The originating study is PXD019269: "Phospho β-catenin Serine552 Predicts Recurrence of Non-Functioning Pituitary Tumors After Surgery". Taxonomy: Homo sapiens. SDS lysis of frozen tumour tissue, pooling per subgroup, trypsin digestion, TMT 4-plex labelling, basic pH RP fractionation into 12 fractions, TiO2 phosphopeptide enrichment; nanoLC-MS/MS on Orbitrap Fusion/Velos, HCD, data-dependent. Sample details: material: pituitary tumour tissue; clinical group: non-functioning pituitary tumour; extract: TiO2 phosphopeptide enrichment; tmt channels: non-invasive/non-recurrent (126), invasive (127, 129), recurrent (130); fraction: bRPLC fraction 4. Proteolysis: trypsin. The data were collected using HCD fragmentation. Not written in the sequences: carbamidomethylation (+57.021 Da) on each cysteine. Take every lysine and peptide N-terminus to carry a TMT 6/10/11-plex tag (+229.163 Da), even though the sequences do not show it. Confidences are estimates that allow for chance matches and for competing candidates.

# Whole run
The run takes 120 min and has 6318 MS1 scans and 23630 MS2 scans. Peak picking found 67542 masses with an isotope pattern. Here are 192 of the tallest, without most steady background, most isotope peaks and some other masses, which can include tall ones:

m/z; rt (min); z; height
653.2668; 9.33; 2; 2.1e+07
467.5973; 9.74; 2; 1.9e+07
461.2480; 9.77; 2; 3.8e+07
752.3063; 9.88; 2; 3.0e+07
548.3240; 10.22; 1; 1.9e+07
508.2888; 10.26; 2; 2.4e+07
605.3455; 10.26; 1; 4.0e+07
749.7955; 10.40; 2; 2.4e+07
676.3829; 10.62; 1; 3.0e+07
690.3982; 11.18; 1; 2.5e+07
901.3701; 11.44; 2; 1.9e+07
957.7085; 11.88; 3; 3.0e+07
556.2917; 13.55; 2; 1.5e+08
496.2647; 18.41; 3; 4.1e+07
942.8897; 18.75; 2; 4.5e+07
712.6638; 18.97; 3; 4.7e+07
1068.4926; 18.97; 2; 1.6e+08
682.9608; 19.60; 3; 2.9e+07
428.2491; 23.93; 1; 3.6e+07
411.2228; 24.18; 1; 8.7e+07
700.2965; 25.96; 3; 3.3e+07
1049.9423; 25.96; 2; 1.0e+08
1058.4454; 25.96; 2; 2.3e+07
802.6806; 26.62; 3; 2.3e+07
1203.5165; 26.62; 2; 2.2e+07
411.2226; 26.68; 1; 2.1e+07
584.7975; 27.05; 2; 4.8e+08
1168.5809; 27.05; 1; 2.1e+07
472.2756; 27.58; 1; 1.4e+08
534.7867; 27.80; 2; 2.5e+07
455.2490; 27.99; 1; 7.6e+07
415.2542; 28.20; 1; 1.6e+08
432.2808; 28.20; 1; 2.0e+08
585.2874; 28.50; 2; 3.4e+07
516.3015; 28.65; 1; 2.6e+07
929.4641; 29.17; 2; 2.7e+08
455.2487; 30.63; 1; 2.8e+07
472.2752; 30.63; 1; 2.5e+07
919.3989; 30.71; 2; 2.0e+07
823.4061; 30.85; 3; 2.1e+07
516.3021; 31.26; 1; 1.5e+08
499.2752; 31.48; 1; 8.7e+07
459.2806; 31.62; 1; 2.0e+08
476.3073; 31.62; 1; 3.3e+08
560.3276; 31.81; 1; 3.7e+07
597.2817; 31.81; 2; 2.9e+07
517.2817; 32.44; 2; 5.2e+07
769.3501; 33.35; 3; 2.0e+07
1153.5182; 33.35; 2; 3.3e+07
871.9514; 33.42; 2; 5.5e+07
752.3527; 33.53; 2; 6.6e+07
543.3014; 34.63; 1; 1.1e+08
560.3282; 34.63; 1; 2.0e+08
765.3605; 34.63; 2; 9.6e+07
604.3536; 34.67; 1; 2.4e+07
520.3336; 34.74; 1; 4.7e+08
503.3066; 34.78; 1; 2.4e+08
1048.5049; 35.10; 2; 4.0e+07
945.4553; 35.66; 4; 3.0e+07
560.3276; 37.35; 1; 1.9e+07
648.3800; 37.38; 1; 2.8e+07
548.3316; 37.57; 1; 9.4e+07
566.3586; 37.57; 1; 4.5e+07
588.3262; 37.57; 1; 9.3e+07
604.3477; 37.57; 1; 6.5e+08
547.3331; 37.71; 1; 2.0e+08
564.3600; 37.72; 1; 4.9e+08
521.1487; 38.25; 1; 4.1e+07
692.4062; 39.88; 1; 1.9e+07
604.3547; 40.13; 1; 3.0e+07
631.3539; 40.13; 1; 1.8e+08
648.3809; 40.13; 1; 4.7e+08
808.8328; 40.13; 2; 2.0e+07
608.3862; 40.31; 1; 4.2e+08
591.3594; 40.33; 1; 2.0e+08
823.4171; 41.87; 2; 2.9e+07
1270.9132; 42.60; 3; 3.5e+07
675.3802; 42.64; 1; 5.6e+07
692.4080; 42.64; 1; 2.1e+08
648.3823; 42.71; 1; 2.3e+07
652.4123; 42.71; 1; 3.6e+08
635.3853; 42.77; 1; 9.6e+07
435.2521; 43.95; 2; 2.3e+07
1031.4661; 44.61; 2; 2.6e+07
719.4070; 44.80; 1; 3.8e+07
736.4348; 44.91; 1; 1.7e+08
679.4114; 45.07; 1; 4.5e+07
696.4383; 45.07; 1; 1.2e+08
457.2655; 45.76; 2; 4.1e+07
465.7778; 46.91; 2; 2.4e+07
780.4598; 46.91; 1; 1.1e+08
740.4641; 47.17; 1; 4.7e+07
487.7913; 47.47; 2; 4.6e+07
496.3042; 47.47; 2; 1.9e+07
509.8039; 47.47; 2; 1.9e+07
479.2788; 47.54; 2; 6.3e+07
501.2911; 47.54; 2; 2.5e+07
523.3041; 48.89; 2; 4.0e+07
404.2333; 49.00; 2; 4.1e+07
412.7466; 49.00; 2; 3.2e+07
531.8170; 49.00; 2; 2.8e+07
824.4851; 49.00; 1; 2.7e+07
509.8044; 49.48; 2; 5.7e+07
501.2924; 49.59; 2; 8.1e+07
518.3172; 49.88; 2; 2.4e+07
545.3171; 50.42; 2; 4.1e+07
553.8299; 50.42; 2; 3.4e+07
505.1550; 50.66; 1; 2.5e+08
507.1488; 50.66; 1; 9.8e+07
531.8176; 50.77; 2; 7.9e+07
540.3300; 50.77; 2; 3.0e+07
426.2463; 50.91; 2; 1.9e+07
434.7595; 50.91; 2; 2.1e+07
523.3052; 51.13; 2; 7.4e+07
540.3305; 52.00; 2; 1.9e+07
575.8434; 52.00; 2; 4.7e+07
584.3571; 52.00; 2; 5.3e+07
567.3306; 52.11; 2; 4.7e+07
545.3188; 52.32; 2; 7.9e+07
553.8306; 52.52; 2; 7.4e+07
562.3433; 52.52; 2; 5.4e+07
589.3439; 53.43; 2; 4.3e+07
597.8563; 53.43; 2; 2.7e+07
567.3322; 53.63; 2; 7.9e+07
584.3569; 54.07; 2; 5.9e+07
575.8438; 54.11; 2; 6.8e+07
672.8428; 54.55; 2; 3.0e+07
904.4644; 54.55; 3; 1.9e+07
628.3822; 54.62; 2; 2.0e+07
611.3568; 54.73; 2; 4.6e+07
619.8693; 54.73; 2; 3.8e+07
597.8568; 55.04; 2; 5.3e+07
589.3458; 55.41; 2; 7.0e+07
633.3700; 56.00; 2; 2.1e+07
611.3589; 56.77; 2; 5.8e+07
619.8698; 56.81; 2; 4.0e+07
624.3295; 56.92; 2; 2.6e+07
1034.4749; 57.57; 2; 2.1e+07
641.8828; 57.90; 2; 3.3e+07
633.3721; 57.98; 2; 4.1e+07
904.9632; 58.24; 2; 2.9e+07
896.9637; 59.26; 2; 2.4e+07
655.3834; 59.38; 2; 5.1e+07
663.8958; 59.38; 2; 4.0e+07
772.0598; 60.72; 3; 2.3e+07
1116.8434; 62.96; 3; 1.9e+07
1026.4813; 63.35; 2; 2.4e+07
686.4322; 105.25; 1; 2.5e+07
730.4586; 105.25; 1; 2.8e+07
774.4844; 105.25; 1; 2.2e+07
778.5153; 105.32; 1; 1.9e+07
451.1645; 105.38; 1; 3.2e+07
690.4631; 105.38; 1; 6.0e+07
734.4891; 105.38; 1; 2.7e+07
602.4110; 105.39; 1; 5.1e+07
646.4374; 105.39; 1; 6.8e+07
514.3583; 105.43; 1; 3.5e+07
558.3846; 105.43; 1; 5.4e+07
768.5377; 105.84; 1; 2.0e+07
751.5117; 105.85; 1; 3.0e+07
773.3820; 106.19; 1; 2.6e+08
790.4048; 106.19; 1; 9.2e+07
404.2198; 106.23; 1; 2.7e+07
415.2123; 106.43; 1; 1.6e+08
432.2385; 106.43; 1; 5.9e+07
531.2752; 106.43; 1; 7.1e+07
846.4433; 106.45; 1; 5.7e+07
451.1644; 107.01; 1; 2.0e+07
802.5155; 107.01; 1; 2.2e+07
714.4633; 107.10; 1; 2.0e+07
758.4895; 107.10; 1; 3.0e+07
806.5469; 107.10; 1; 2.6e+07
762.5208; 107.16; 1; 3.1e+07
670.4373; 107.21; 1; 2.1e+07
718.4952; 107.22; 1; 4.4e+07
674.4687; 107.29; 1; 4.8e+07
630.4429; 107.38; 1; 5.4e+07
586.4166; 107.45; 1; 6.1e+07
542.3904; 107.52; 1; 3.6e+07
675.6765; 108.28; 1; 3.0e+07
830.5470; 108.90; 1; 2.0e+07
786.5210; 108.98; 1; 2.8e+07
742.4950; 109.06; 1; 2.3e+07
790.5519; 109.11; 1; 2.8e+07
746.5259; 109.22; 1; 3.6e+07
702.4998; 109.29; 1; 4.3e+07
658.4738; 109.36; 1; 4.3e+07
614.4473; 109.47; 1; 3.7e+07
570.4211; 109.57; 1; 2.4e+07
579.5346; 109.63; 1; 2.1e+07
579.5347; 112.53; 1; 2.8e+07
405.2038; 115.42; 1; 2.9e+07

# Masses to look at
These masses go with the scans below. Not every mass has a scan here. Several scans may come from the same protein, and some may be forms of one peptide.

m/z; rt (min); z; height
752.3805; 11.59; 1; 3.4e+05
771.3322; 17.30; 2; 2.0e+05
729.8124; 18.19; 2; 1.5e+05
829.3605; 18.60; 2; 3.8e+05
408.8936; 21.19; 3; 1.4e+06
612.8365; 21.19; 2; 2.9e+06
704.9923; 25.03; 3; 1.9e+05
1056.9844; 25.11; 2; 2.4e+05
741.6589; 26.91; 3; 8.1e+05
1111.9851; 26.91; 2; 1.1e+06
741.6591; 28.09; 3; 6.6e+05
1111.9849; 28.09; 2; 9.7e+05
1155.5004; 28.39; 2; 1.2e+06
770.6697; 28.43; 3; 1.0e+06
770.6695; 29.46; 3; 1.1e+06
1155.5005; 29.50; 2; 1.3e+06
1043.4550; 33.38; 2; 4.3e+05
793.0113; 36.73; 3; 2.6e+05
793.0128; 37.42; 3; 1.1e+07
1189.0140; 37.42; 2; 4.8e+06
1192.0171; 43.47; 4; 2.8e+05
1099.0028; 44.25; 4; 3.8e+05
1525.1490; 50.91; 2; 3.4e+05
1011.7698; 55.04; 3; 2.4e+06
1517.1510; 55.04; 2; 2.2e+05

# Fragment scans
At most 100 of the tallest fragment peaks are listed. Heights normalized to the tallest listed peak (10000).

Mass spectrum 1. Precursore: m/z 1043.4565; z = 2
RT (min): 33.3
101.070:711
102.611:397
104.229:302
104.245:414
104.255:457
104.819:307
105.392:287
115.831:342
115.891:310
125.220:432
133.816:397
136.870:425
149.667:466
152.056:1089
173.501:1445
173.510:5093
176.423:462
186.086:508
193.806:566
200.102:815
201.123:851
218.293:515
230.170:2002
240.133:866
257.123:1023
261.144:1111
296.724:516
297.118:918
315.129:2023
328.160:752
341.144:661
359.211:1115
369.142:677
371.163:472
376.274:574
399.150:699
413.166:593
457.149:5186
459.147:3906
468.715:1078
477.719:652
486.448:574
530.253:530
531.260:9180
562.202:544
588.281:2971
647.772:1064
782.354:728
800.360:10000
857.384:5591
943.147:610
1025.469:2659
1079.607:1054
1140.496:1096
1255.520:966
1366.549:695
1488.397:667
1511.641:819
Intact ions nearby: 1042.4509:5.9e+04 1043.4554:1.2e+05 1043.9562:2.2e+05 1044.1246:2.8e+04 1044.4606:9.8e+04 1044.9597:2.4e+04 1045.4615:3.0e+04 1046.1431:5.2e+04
Candidate sequences:
* EGDGPDGPADDGAGAQADLE [0.99]
From: Pro-opiomelanocortin (POMC, P01189)
Interpreted peaks:
  261.144 y2
  359.211 b1
  531.260 b3
  588.281 b4
  800.360 b6
  857.384 b7
  1025.469 b9
  1140.496 b10
  1255.520 b11
  1511.641 b15
  782.354 b6-H2O
  186.086 int. GAG
  200.102 int. AQ
  257.123 int. GAQ
  315.129 int. QAD
  328.160 int. AGAQ
  341.144 int. DGPA
  399.150 int. PADD
  101.070 Imm-Q
  230.170 cleaved tag

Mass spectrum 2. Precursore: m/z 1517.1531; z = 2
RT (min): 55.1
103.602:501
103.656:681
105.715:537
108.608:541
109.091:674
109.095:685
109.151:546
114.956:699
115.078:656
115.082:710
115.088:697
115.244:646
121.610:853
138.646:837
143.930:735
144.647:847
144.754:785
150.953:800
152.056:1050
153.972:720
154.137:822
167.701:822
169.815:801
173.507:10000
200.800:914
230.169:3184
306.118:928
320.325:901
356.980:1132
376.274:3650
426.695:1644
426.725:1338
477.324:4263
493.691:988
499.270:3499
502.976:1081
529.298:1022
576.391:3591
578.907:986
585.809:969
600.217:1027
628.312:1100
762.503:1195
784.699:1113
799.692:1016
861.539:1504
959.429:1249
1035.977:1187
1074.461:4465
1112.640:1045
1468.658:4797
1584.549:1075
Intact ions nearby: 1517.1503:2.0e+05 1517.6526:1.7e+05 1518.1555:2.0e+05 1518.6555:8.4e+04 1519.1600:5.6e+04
Candidate sequences:
* GPDEAMEDGEEGS[+79.9663]DDEAEWVVTK [0.90]
From: EH domain-containing protein 2 (EHD2, Q9NZN4)
Interpreted peaks:
  376.274 y1
  477.324 y2
  576.391 y3
  861.539 y5
  499.270 b3
  628.312 b4
  959.429 b7
  1074.461 b8
  230.169 cleaved tag

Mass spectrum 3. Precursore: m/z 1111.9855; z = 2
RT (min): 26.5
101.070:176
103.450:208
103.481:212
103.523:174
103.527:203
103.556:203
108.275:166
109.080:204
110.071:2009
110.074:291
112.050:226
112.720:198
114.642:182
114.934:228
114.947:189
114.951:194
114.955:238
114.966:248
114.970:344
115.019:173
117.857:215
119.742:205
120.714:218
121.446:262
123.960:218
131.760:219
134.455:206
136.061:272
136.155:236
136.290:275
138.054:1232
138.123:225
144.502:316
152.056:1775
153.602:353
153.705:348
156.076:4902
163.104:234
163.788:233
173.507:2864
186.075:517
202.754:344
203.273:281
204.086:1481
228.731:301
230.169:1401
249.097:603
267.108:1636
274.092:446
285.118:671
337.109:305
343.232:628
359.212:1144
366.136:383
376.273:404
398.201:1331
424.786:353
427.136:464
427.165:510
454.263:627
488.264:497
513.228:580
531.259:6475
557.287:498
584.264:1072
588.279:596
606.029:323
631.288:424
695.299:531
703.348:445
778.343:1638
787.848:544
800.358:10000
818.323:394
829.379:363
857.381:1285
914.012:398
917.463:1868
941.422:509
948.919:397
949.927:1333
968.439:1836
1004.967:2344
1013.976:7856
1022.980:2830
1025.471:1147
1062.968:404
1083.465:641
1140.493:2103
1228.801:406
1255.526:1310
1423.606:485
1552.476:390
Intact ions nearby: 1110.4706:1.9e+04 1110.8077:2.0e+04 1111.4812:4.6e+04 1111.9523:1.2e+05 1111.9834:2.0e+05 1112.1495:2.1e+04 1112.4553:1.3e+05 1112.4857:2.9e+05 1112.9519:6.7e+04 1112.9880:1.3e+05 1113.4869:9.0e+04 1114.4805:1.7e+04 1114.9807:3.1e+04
Compared with scan 1, this peptide measures about 137.06 Da heavier. Shared peaks include scan 1's b1, b3, b4, b6, b7, b9, b10 and b11. Shifted by that mass: scan 1's y2 to 398.201 (y3 here).
Candidate sequences:
* EGDGPDGPADDGAGAQADLEH [0.99]
From: Pro-opiomelanocortin (POMC, P01189)
Interpreted peaks:
  156.076 y1
  285.118 y2
  398.201 y3
  513.228 y4
  584.264 y5
  968.439 y10
  1083.465 y11
  1423.606 y15
  359.212 b1
  531.259 b3
  588.279 b4
  800.358 b6
  857.381 b7
  1025.471 b9
  1140.493 b10
  1255.526 b11
  267.108 y2-H2O
  695.299 y6-NH3
  101.070 Imm-Q
  110.071 Imm-H
  230.169 cleaved tag

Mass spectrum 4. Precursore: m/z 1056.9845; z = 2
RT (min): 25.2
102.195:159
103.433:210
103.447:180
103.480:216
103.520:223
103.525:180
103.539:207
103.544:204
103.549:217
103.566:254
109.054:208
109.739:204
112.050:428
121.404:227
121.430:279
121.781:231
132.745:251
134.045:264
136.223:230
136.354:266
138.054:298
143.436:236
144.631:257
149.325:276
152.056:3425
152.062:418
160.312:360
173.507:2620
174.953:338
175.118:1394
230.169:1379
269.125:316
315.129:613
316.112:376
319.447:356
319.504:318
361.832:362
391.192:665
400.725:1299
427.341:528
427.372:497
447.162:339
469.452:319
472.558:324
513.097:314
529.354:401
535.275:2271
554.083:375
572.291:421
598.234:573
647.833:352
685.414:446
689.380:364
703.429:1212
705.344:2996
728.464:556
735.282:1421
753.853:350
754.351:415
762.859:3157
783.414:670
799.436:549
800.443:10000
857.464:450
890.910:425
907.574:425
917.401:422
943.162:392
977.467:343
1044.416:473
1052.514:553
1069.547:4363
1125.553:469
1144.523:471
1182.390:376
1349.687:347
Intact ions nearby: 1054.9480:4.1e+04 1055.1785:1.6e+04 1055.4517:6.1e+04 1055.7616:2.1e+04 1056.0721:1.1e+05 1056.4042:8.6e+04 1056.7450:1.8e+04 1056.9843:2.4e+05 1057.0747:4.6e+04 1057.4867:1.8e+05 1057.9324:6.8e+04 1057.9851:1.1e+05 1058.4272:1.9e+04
Candidate sequences:
* LREGDGPDGPADDGAGAQAD [0.90]
From: Pro-opiomelanocortin (POMC, P01189)
Interpreted peaks:
  134.045 y1
  1044.416 y12
  685.414 b4
  800.443 b5
  857.464 b6
  1069.547 b8
  647.833 b11++
  705.344 b12++
  762.859 b13++
  890.910 b17++
  315.129 y3-H2O
  316.112 y3-NH3
  783.414 b5-NH3
  1052.514 b8-NH3
  753.853 b13-H2O++
  754.351 b13-NH3++
  230.169 cleaved tag

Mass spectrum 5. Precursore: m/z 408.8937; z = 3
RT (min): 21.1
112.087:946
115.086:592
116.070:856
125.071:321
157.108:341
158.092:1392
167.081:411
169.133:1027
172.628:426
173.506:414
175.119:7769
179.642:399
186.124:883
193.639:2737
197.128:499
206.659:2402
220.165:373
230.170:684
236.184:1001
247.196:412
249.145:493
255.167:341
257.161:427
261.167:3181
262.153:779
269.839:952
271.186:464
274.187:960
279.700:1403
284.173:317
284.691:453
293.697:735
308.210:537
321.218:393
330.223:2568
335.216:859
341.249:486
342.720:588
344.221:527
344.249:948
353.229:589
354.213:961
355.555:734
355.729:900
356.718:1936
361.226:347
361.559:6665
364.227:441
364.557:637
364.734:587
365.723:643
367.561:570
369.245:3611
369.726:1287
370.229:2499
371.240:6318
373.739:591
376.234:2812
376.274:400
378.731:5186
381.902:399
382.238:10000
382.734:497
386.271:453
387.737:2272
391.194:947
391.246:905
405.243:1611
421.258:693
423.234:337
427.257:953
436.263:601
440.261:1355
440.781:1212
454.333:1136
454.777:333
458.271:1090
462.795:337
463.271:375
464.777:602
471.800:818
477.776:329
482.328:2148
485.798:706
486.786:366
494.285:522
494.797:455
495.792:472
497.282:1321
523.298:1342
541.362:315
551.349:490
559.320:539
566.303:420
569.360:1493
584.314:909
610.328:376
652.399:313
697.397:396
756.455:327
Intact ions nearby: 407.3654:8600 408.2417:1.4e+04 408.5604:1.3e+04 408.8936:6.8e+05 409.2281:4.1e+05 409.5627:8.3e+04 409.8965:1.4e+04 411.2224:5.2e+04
Candidate sequences:
* RLS[+79.9663]TSPVR [0.70]
* RLSTS[+79.9663]PVR [0.20]
* RLST[+79.9663]SPVR [0.05]
The fragments leave the site open.
From: Band 4.1-like protein 3 (EPB41L3, Q9Y2J2)
Interpreted peaks (first sequence):
  175.119 y1
  274.187 y2
  371.240 y3
  186.124 y3++
  458.271 y4
  559.320 y5
  386.271 b1
  193.639 b1++
  157.108 y1-H2O
  158.092 y1-NH3
  257.161 y2-NH3
  353.229 y3-H2O
  354.213 y3-NH3
  440.261 y4-H2O
  482.328 b2-NH3
  284.691 b3-H3PO4++
  335.216 b4-H3PO4++
  756.455 b5-H3PO4
  378.731 b5-H3PO4++
  427.257 b6-H3PO4++
  376.234 parent-H3PO4+++
  112.087 Imm-R-NH3
  230.170 cleaved tag

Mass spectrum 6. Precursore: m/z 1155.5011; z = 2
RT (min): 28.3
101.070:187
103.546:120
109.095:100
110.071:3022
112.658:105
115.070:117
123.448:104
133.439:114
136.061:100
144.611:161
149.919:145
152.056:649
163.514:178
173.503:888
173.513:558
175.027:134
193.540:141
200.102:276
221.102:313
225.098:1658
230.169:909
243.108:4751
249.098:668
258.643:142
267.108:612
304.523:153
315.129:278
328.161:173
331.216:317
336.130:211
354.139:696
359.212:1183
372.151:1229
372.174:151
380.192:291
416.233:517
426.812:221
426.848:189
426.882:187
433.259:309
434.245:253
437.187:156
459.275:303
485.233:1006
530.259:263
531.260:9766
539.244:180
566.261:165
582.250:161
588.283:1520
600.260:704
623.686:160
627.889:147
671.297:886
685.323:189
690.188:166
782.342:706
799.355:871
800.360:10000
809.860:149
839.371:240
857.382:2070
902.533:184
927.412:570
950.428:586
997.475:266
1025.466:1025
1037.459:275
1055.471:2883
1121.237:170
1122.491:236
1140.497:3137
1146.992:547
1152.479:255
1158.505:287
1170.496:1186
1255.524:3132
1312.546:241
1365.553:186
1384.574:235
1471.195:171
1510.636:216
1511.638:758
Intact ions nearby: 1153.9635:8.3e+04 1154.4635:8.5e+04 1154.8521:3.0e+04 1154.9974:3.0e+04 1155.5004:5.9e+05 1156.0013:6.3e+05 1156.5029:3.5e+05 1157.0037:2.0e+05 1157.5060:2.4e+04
Compared with scan 3, the neutral mass is about 87.03 Da heavier. The peaks in common include scan 3's b1, b3, b4, b6, b7, b9, b10 and b11. Shifted by that mass: that scan's y1 to 243.108 (y2 here), y2 to 372.151 (y3 here), y3 to 485.233 (y4 here), y4 to 600.260 (y5 here), y5 to 671.297 (y6 here).
Candidate sequences:
* EGDGPDGPADDGAGAQADLEHS [0.99]
From: Pro-opiomelanocortin (POMC, P01189)
Interpreted peaks:
  243.108 y2
  372.151 y3
  485.233 y4
  600.260 y5
  671.297 y6
  799.355 y7
  927.412 y9
  1055.471 y11
  1170.496 y12
  1510.636 y16
  359.212 b1
  416.233 b2
  531.260 b3
  588.283 b4
  800.360 b6
  857.382 b7
  1025.466 b9
  1140.497 b10
  1255.524 b11
  1312.546 b12
  1511.638 b15
  225.098 y2-H2O
  354.139 y3-H2O
  582.250 y5-H2O
  1037.459 y11-H2O
  1152.479 y12-H2O
  782.342 b6-H2O
  839.371 b7-H2O
  1122.491 b10-H2O
  331.216 a1
  997.475 a9
  1146.992 parent-NH3++
  200.102 int. AQ
  249.098 int. EH-H2O
  267.108 int. EH
  315.129 int. QAD
  328.161 int. AGAQ
  380.192 int. LEH
  101.070 Imm-Q
  110.071 Imm-H
  230.169 cleaved tag

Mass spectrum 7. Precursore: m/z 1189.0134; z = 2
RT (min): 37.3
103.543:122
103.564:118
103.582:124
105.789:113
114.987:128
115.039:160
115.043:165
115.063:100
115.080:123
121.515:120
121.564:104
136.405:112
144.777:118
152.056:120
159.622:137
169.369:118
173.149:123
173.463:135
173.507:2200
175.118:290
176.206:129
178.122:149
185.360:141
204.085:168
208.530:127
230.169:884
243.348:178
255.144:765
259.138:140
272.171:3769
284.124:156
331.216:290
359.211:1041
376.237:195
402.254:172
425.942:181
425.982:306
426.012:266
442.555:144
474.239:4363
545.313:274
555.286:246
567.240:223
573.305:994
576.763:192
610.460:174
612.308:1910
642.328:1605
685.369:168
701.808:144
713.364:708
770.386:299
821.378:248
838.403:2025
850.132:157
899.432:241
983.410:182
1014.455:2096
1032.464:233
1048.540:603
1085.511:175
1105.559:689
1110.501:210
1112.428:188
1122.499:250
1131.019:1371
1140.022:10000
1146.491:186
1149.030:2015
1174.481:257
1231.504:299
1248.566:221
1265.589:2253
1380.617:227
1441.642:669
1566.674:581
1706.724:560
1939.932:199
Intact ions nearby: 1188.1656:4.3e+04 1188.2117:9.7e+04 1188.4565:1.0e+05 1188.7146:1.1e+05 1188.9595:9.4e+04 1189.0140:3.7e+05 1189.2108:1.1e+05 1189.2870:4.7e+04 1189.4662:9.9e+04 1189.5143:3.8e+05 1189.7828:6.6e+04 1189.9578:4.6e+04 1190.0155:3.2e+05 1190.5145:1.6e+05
Candidate sequences:
* EDVS[+79.9663]AGEDCGPLPEGGPEPR [0.99]
From: Pro-opiomelanocortin (POMC, P01189)
Interpreted peaks:
  175.118 y1
  272.171 y2
  555.286 y5
  612.308 y6
  838.403 y8
  1048.540 y10
  1105.559 y11
  1265.589 y12
  1380.617 y13
  1566.674 y15
  359.211 b1
  474.239 b2
  573.305 b3
  1112.428 b8
  255.144 y2-NH3
  821.378 y8-NH3
  1248.566 y12-NH3
  1706.724 y17-H3PO4
  642.328 b4-H3PO4
  713.364 b5-H3PO4
  770.386 b6-H3PO4
  899.432 b7-H3PO4
  1014.455 b8-H3PO4
  1174.481 b9-H3PO4
  1231.504 b10-H3PO4
  1441.642 b12-H3PO4
  331.216 a1
  545.313 a3
  1140.022 parent-H3PO4++
  284.124 int. PEG
  567.240 int. PEGGPE
  230.169 cleaved tag

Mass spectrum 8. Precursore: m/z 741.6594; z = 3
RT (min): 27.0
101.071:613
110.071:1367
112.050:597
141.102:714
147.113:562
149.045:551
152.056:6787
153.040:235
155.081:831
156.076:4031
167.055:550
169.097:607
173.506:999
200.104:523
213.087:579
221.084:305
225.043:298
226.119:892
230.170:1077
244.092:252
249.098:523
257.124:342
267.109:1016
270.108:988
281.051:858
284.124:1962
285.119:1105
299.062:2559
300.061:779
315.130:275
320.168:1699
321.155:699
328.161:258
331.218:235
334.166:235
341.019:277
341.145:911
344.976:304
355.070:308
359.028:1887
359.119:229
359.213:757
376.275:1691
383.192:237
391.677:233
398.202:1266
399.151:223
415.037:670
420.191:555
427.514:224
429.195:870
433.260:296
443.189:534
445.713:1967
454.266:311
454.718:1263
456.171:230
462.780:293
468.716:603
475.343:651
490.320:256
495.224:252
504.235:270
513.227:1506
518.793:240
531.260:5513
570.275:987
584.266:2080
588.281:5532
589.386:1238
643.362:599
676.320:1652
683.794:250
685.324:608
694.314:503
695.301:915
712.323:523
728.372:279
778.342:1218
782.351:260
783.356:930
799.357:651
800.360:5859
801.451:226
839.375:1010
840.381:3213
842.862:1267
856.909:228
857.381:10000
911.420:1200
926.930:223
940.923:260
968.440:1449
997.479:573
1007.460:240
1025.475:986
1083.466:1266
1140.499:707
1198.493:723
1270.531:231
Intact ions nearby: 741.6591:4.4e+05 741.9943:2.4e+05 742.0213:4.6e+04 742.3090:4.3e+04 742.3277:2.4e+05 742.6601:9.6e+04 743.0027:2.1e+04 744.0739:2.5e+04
Same neutral mass as scan 3, at another charge. The peaks in common include scan 3's b10, y1, y2, y3, y4, y5, y10 and y11.
Candidate sequences:
* EGDGPDGPADDGAGAQADLEH [0.99]
From: Pro-opiomelanocortin (POMC, P01189)
Interpreted peaks:
  156.076 y1
  285.119 y2
  398.202 y3
  513.227 y4
  584.266 y5
  712.323 y6
  783.356 y7
  840.381 y8
  911.420 y9
  968.440 y10
  1083.466 y11
  1198.493 y12
  683.794 y14++
  359.213 b1
  531.260 b3
  588.281 b4
  800.360 b6
  857.381 b7
  1025.475 b9
  1140.499 b10
  267.109 y2-H2O
  495.224 y4-H2O
  694.314 y6-H2O
  695.301 y6-NH3
  570.275 b4-H2O
  782.351 b6-H2O
  839.375 b7-H2O
  1007.460 b9-H2O
  331.218 a1
  997.479 a9
  141.102 int. PA-CO
  155.081 int. GP
  169.097 int. PA
  200.104 int. AQ
  213.087 int. PD
  226.119 int. GPA
  244.092 int. DGA
  257.124 int. GAQ
  270.108 int. DGP
  284.124 int. PAD
  315.130 int. QAD
  328.161 int. AGAQ
  341.145 int. DGPA
  359.119 int. ADDG
  399.151 int. PADD
  429.195 int. ADLE
  456.171 int. PADDG
  101.071 Imm-Q
  110.071 Imm-H
  230.170 cleaved tag

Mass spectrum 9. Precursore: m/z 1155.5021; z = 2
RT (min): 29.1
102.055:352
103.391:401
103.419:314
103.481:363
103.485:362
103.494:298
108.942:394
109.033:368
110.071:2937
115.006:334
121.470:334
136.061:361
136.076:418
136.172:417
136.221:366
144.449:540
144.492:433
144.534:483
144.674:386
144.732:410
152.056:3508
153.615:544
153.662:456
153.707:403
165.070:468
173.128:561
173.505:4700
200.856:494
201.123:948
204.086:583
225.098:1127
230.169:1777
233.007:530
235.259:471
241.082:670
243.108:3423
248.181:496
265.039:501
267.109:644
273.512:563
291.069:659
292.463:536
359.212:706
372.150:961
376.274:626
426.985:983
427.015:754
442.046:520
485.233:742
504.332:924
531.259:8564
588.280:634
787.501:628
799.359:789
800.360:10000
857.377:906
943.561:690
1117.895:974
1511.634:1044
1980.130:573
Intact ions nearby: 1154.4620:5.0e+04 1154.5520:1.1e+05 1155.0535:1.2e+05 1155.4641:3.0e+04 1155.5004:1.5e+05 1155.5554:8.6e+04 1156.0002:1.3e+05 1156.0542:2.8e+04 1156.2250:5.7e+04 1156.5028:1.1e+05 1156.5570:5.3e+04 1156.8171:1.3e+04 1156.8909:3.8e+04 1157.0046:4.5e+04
The same precursor as scan 6. Shared peaks include that scan's b4, b6, b7, b15, y2, y3, y4 and y7.
Candidate sequences:
* EGDGPDGPADDGAGAQADLEHS [0.90]
From: Pro-opiomelanocortin (POMC, P01189)
Interpreted peaks:
  243.108 y2
  372.150 y3
  485.233 y4
  799.359 y7
  359.212 b1
  531.259 b3
  588.280 b4
  800.360 b6
  857.377 b7
  1511.634 b15
  225.098 y2-H2O
  267.109 int. EH
  102.055 Imm-E
  110.071 Imm-H
  230.169 cleaved tag

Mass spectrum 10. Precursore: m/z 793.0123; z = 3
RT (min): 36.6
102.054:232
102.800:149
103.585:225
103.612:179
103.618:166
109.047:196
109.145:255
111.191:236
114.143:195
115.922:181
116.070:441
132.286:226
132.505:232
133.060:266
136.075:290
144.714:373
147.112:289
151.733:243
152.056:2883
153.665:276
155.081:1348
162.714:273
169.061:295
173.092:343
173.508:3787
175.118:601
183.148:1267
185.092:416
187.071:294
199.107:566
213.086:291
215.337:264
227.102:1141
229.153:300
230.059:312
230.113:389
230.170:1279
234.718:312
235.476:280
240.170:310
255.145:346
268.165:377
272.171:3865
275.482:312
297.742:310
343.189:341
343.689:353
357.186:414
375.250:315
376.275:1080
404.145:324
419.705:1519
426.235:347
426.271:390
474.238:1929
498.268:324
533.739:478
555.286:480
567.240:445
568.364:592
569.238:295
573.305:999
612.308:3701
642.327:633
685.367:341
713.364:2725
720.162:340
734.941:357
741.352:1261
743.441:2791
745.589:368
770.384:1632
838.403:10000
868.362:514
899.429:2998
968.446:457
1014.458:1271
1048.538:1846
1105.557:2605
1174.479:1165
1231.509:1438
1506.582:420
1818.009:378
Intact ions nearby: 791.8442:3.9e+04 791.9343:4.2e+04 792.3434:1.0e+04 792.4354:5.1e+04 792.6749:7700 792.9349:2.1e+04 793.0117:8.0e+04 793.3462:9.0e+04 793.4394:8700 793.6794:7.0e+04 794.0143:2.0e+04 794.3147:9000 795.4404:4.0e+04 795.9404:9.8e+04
The same neutral mass as scan 7, at another charge. Recurring here: that scan's b3, y1, y2, y5, y6, y8, y10 and y11.
Candidate sequences:
* EDVS[+79.9663]AGEDCGPLPEGGPEPR [0.99]
From: Pro-opiomelanocortin (POMC, P01189)
Interpreted peaks:
  175.118 y1
  272.171 y2
  498.268 y4
  555.286 y5
  612.308 y6
  741.352 y7
  838.403 y8
  419.705 y8++
  1048.538 y10
  1105.557 y11
  474.238 b2
  573.305 b3
  868.362 b6
  255.145 y2-NH3
  642.327 b4-H3PO4
  713.364 b5-H3PO4
  770.384 b6-H3PO4
  899.429 b7-H3PO4
  1014.458 b8-H3PO4
  1174.479 b9-H3PO4
  1231.509 b10-H3PO4
  155.081 int. GP
  169.061 int. GE-H2O
  187.071 int. GE
  199.107 int. PE-CO
  227.102 int. PE
  268.165 int. GPL
  567.240 int. PEGGPE
  102.054 Imm-E
  230.170 cleaved tag

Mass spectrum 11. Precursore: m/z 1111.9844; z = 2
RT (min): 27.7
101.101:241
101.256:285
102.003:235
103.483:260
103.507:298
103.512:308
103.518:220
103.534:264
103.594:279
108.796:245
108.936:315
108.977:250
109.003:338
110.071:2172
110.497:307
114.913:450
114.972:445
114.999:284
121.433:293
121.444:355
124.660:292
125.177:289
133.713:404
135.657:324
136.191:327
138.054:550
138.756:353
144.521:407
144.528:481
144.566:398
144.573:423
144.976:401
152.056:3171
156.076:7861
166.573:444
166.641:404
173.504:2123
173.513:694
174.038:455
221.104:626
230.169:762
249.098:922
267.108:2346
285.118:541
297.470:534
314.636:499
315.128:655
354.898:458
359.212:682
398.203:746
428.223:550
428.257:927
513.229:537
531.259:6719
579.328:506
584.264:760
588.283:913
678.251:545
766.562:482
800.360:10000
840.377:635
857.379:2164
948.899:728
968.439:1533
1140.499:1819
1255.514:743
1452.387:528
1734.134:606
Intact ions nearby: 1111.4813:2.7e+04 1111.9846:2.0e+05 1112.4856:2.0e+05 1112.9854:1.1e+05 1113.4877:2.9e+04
Same neutral mass as scan 8, in a different charge state. Shared peaks include that scan's b10, y1, y2, y3, y4, y5, y8 and y10.
Candidate sequences:
* EGDGPDGPADDGAGAQADLEH [0.99]
From: Pro-opiomelanocortin (POMC, P01189)
Interpreted peaks:
  156.076 y1
  285.118 y2
  398.203 y3
  513.229 y4
  584.264 y5
  840.377 y8
  968.439 y10
  359.212 b1
  531.259 b3
  588.283 b4
  800.360 b6
  857.379 b7
  1140.499 b10
  1255.514 b11
  267.108 y2-H2O
  315.128 int. QAD
  110.071 Imm-H
  230.169 cleaved tag

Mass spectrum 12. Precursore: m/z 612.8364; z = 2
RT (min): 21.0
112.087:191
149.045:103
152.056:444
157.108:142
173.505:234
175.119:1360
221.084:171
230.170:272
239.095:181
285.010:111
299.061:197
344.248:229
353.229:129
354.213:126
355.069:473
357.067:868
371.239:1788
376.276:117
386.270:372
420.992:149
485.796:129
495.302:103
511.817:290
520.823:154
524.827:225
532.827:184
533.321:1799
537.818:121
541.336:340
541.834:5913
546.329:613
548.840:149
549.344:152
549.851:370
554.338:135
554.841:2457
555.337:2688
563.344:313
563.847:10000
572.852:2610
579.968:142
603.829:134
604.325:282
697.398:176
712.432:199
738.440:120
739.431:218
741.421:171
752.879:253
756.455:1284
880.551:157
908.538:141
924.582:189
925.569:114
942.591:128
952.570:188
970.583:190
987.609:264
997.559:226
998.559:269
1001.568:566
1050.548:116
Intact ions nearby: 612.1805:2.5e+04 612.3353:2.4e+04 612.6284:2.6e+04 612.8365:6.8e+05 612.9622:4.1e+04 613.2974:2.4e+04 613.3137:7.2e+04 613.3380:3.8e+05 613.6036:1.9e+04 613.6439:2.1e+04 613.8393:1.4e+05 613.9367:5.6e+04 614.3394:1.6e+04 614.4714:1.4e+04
Candidate sequences:
* RLSTS[+79.9663]PVR [0.85]
* another sequence or form [0.15]
From: Band 4.1-like protein 3 (EPB41L3, Q9Y2J2)
Interpreted peaks:
  175.119 y1
  371.239 y3
  386.270 b1
  1050.548 b7
  157.108 y1-H2O
  353.229 y3-H2O
  354.213 y3-NH3
  741.421 y7-H3PO4
  756.455 b5-H3PO4
  952.570 b7-H3PO4
  563.847 parent-H3PO4++
  603.829 parent-H2O++
  604.325 parent-NH3++
  112.087 Imm-R-NH3
  230.170 cleaved tag

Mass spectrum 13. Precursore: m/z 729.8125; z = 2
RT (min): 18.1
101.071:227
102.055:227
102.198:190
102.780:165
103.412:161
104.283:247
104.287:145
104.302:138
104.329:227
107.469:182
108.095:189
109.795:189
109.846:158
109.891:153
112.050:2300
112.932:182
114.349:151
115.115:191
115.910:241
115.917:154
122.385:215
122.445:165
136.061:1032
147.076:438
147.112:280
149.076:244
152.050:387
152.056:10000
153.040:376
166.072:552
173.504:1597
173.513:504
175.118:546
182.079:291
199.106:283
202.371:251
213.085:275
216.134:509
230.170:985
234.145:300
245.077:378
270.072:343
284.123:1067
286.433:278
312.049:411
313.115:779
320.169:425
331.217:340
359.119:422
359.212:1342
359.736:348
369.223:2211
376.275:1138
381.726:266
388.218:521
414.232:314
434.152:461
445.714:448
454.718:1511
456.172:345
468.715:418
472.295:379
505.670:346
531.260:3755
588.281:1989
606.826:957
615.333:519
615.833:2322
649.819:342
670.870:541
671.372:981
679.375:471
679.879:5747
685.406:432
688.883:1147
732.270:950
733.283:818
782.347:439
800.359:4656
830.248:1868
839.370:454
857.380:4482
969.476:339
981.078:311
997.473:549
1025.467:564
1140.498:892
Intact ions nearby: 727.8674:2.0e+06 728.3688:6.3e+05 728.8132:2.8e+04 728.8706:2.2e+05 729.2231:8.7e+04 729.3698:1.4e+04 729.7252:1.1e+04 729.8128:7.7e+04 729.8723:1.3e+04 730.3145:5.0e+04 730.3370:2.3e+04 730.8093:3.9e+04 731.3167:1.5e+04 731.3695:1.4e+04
Compared with scan 1, the neutral mass is about 627.29 Da lighter. The peaks in common include scan 1's b1, b3, b4, b6, b7, b9 and b10.
Candidate sequences:
* EGDGPDGPADDGAG [0.99]
From: Pro-opiomelanocortin (POMC, P01189)
Interpreted peaks:
  147.076 y2
  434.152 y5
  359.212 b1
  531.260 b3
  588.281 b4
  800.359 b6
  857.380 b7
  1025.467 b9
  1140.498 b10
  782.347 b6-H2O
  839.370 b7-H2O
  331.217 a1
  997.473 a9
  284.123 int. PAD
  359.119 int. ADDG
  456.172 int. PADDG
  102.055 Imm-E
  230.170 cleaved tag

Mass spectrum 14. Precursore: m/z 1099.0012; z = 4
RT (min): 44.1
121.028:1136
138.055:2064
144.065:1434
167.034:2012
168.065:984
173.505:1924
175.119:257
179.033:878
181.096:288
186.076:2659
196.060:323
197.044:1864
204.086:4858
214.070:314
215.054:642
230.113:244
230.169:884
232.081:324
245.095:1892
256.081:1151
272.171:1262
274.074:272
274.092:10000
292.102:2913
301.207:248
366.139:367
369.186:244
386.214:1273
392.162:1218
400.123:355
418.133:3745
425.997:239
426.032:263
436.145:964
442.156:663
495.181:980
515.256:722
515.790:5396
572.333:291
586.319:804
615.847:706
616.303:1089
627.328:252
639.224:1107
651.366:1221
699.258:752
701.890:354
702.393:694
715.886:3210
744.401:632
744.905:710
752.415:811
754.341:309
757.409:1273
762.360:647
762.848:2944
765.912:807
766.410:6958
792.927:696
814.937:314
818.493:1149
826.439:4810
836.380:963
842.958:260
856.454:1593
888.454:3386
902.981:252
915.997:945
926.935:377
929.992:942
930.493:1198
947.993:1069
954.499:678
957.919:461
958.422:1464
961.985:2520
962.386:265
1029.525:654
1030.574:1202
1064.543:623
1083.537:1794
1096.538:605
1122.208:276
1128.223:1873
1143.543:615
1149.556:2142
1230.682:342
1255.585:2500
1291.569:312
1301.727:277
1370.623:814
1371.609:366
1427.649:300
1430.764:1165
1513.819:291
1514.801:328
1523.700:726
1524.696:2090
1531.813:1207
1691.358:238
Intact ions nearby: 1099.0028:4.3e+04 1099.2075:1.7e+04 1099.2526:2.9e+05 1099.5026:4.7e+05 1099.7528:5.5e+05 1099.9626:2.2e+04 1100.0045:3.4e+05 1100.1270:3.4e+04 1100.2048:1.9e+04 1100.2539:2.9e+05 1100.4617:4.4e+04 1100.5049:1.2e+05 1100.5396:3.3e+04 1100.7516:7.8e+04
Candidate sequences: no confident match

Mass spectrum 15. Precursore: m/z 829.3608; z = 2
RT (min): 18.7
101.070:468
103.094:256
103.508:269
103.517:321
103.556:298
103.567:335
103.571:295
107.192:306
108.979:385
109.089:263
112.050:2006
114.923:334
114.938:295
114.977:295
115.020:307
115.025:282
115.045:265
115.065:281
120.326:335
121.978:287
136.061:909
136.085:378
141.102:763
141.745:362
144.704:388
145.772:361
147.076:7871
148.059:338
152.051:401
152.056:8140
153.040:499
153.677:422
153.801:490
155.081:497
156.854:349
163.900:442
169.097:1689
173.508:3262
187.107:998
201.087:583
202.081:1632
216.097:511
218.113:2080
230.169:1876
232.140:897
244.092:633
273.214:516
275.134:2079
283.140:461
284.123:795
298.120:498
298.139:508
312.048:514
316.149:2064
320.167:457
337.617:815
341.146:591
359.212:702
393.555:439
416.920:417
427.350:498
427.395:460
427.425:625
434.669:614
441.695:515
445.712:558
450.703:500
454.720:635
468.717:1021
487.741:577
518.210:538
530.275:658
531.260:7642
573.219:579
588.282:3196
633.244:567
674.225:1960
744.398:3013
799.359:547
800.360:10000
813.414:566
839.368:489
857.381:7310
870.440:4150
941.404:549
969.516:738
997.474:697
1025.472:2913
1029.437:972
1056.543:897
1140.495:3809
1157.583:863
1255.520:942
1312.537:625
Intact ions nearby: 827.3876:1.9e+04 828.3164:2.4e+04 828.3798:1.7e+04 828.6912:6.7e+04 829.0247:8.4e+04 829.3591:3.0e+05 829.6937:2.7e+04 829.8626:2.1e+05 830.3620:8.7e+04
Against scan 13, the neutral mass is about 199.10 Da heavier. Recurring here: scan 13's b1, b3, b4, b6, b7, b9 and b10. Moved by the same mass: that scan's y5 to 633.244 (y7 here).
Candidate sequences:
* EGDGPDGPADDGAGAQ [0.99]
From: Pro-opiomelanocortin (POMC, P01189)
Interpreted peaks:
  147.076 y1
  218.113 y2
  275.134 y3
  633.244 y7
  359.212 b1
  531.260 b3
  588.282 b4
  800.360 b6
  857.381 b7
  1025.472 b9
  1140.495 b10
  1255.520 b11
  1312.537 b12
  201.087 y2-NH3
  839.368 b7-H2O
  997.474 a9
  141.102 int. PA-CO
  155.081 int. GP
  169.097 int. PA
  244.092 int. DGA
  284.123 int. PAD
  341.146 int. DGPA
  101.070 Imm-Q
  230.169 cleaved tag

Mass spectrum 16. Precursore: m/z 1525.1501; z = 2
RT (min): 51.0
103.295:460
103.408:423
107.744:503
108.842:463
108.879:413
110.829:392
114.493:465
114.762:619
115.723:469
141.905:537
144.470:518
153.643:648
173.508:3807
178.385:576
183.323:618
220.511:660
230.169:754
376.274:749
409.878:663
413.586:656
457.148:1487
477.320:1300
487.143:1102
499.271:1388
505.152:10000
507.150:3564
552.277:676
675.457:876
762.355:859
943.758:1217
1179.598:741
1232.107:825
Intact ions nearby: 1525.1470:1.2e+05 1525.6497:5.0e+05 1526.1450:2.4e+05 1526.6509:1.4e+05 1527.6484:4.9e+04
Relative to scan 2, the neutral mass is about 15.99 Da heavier. The peaks in common include scan 2's b3, y1 and y2.
Candidate sequences:
* GPDEAM[+15.9949]EDGEEGS[+79.9663]DDEAEWVVTK [0.60]
* another sequence or form [0.40]
From: EH domain-containing protein 2 (EHD2, Q9NZN4), if the peptide is right
Interpreted peaks:
  376.274 y1
  477.320 y2
  675.457 y4
  499.271 b3
  230.169 cleaved tag

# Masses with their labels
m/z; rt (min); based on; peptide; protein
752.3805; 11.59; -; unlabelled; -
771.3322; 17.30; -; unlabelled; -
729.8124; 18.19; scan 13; EGDGPDGPADDGAG; POMC
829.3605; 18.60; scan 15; EGDGPDGPADDGAGAQ; POMC
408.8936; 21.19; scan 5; RLS[+79.9663]TSPVR (site uncertain); EPB41L3
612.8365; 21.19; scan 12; RLSTS[+79.9663]PVR; EPB41L3
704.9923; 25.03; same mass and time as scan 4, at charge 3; LREGDGPDGPADDGAGAQAD; POMC
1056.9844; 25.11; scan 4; LREGDGPDGPADDGAGAQAD; POMC
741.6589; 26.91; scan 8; EGDGPDGPADDGAGAQADLEH; POMC
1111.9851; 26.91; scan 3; EGDGPDGPADDGAGAQADLEH; POMC
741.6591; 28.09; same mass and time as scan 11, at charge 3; EGDGPDGPADDGAGAQADLEH; POMC
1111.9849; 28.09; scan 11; EGDGPDGPADDGAGAQADLEH; POMC
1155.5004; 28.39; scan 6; EGDGPDGPADDGAGAQADLEHS; POMC
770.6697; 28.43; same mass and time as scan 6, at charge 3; EGDGPDGPADDGAGAQADLEHS; POMC
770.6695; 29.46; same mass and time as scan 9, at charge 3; EGDGPDGPADDGAGAQADLEHS; POMC
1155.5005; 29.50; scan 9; EGDGPDGPADDGAGAQADLEHS; POMC
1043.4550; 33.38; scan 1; EGDGPDGPADDGAGAQADLE; POMC
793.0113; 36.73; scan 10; EDVS[+79.9663]AGEDCGPLPEGGPEPR; POMC
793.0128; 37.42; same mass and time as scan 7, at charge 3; EDVS[+79.9663]AGEDCGPLPEGGPEPR; POMC
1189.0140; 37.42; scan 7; EDVS[+79.9663]AGEDCGPLPEGGPEPR; POMC
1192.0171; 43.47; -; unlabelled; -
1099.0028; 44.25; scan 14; unlabelled; -
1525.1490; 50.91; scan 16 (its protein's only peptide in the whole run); GPDEAM[+15.9949]EDGEEGS[+79.9663]DDEAEWVVTK (uncertain); EHD2, if the peptide is right (rests on one peptide)
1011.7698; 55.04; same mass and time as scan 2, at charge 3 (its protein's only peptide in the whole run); GPDEAMEDGEEGS[+79.9663]DDEAEWVVTK; EHD2 (rests on one peptide)
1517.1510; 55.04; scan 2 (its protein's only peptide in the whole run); GPDEAMEDGEEGS[+79.9663]DDEAEWVVTK; EHD2 (rests on one peptide)

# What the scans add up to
- Scans 1, 3, 4, 6, 7, 8, 9, 10, 11, 13 and 15: 7 peptides of Pro-opiomelanocortin (POMC, P01189). These scans cover residues 105-124 and 185-208 of its 267 residues.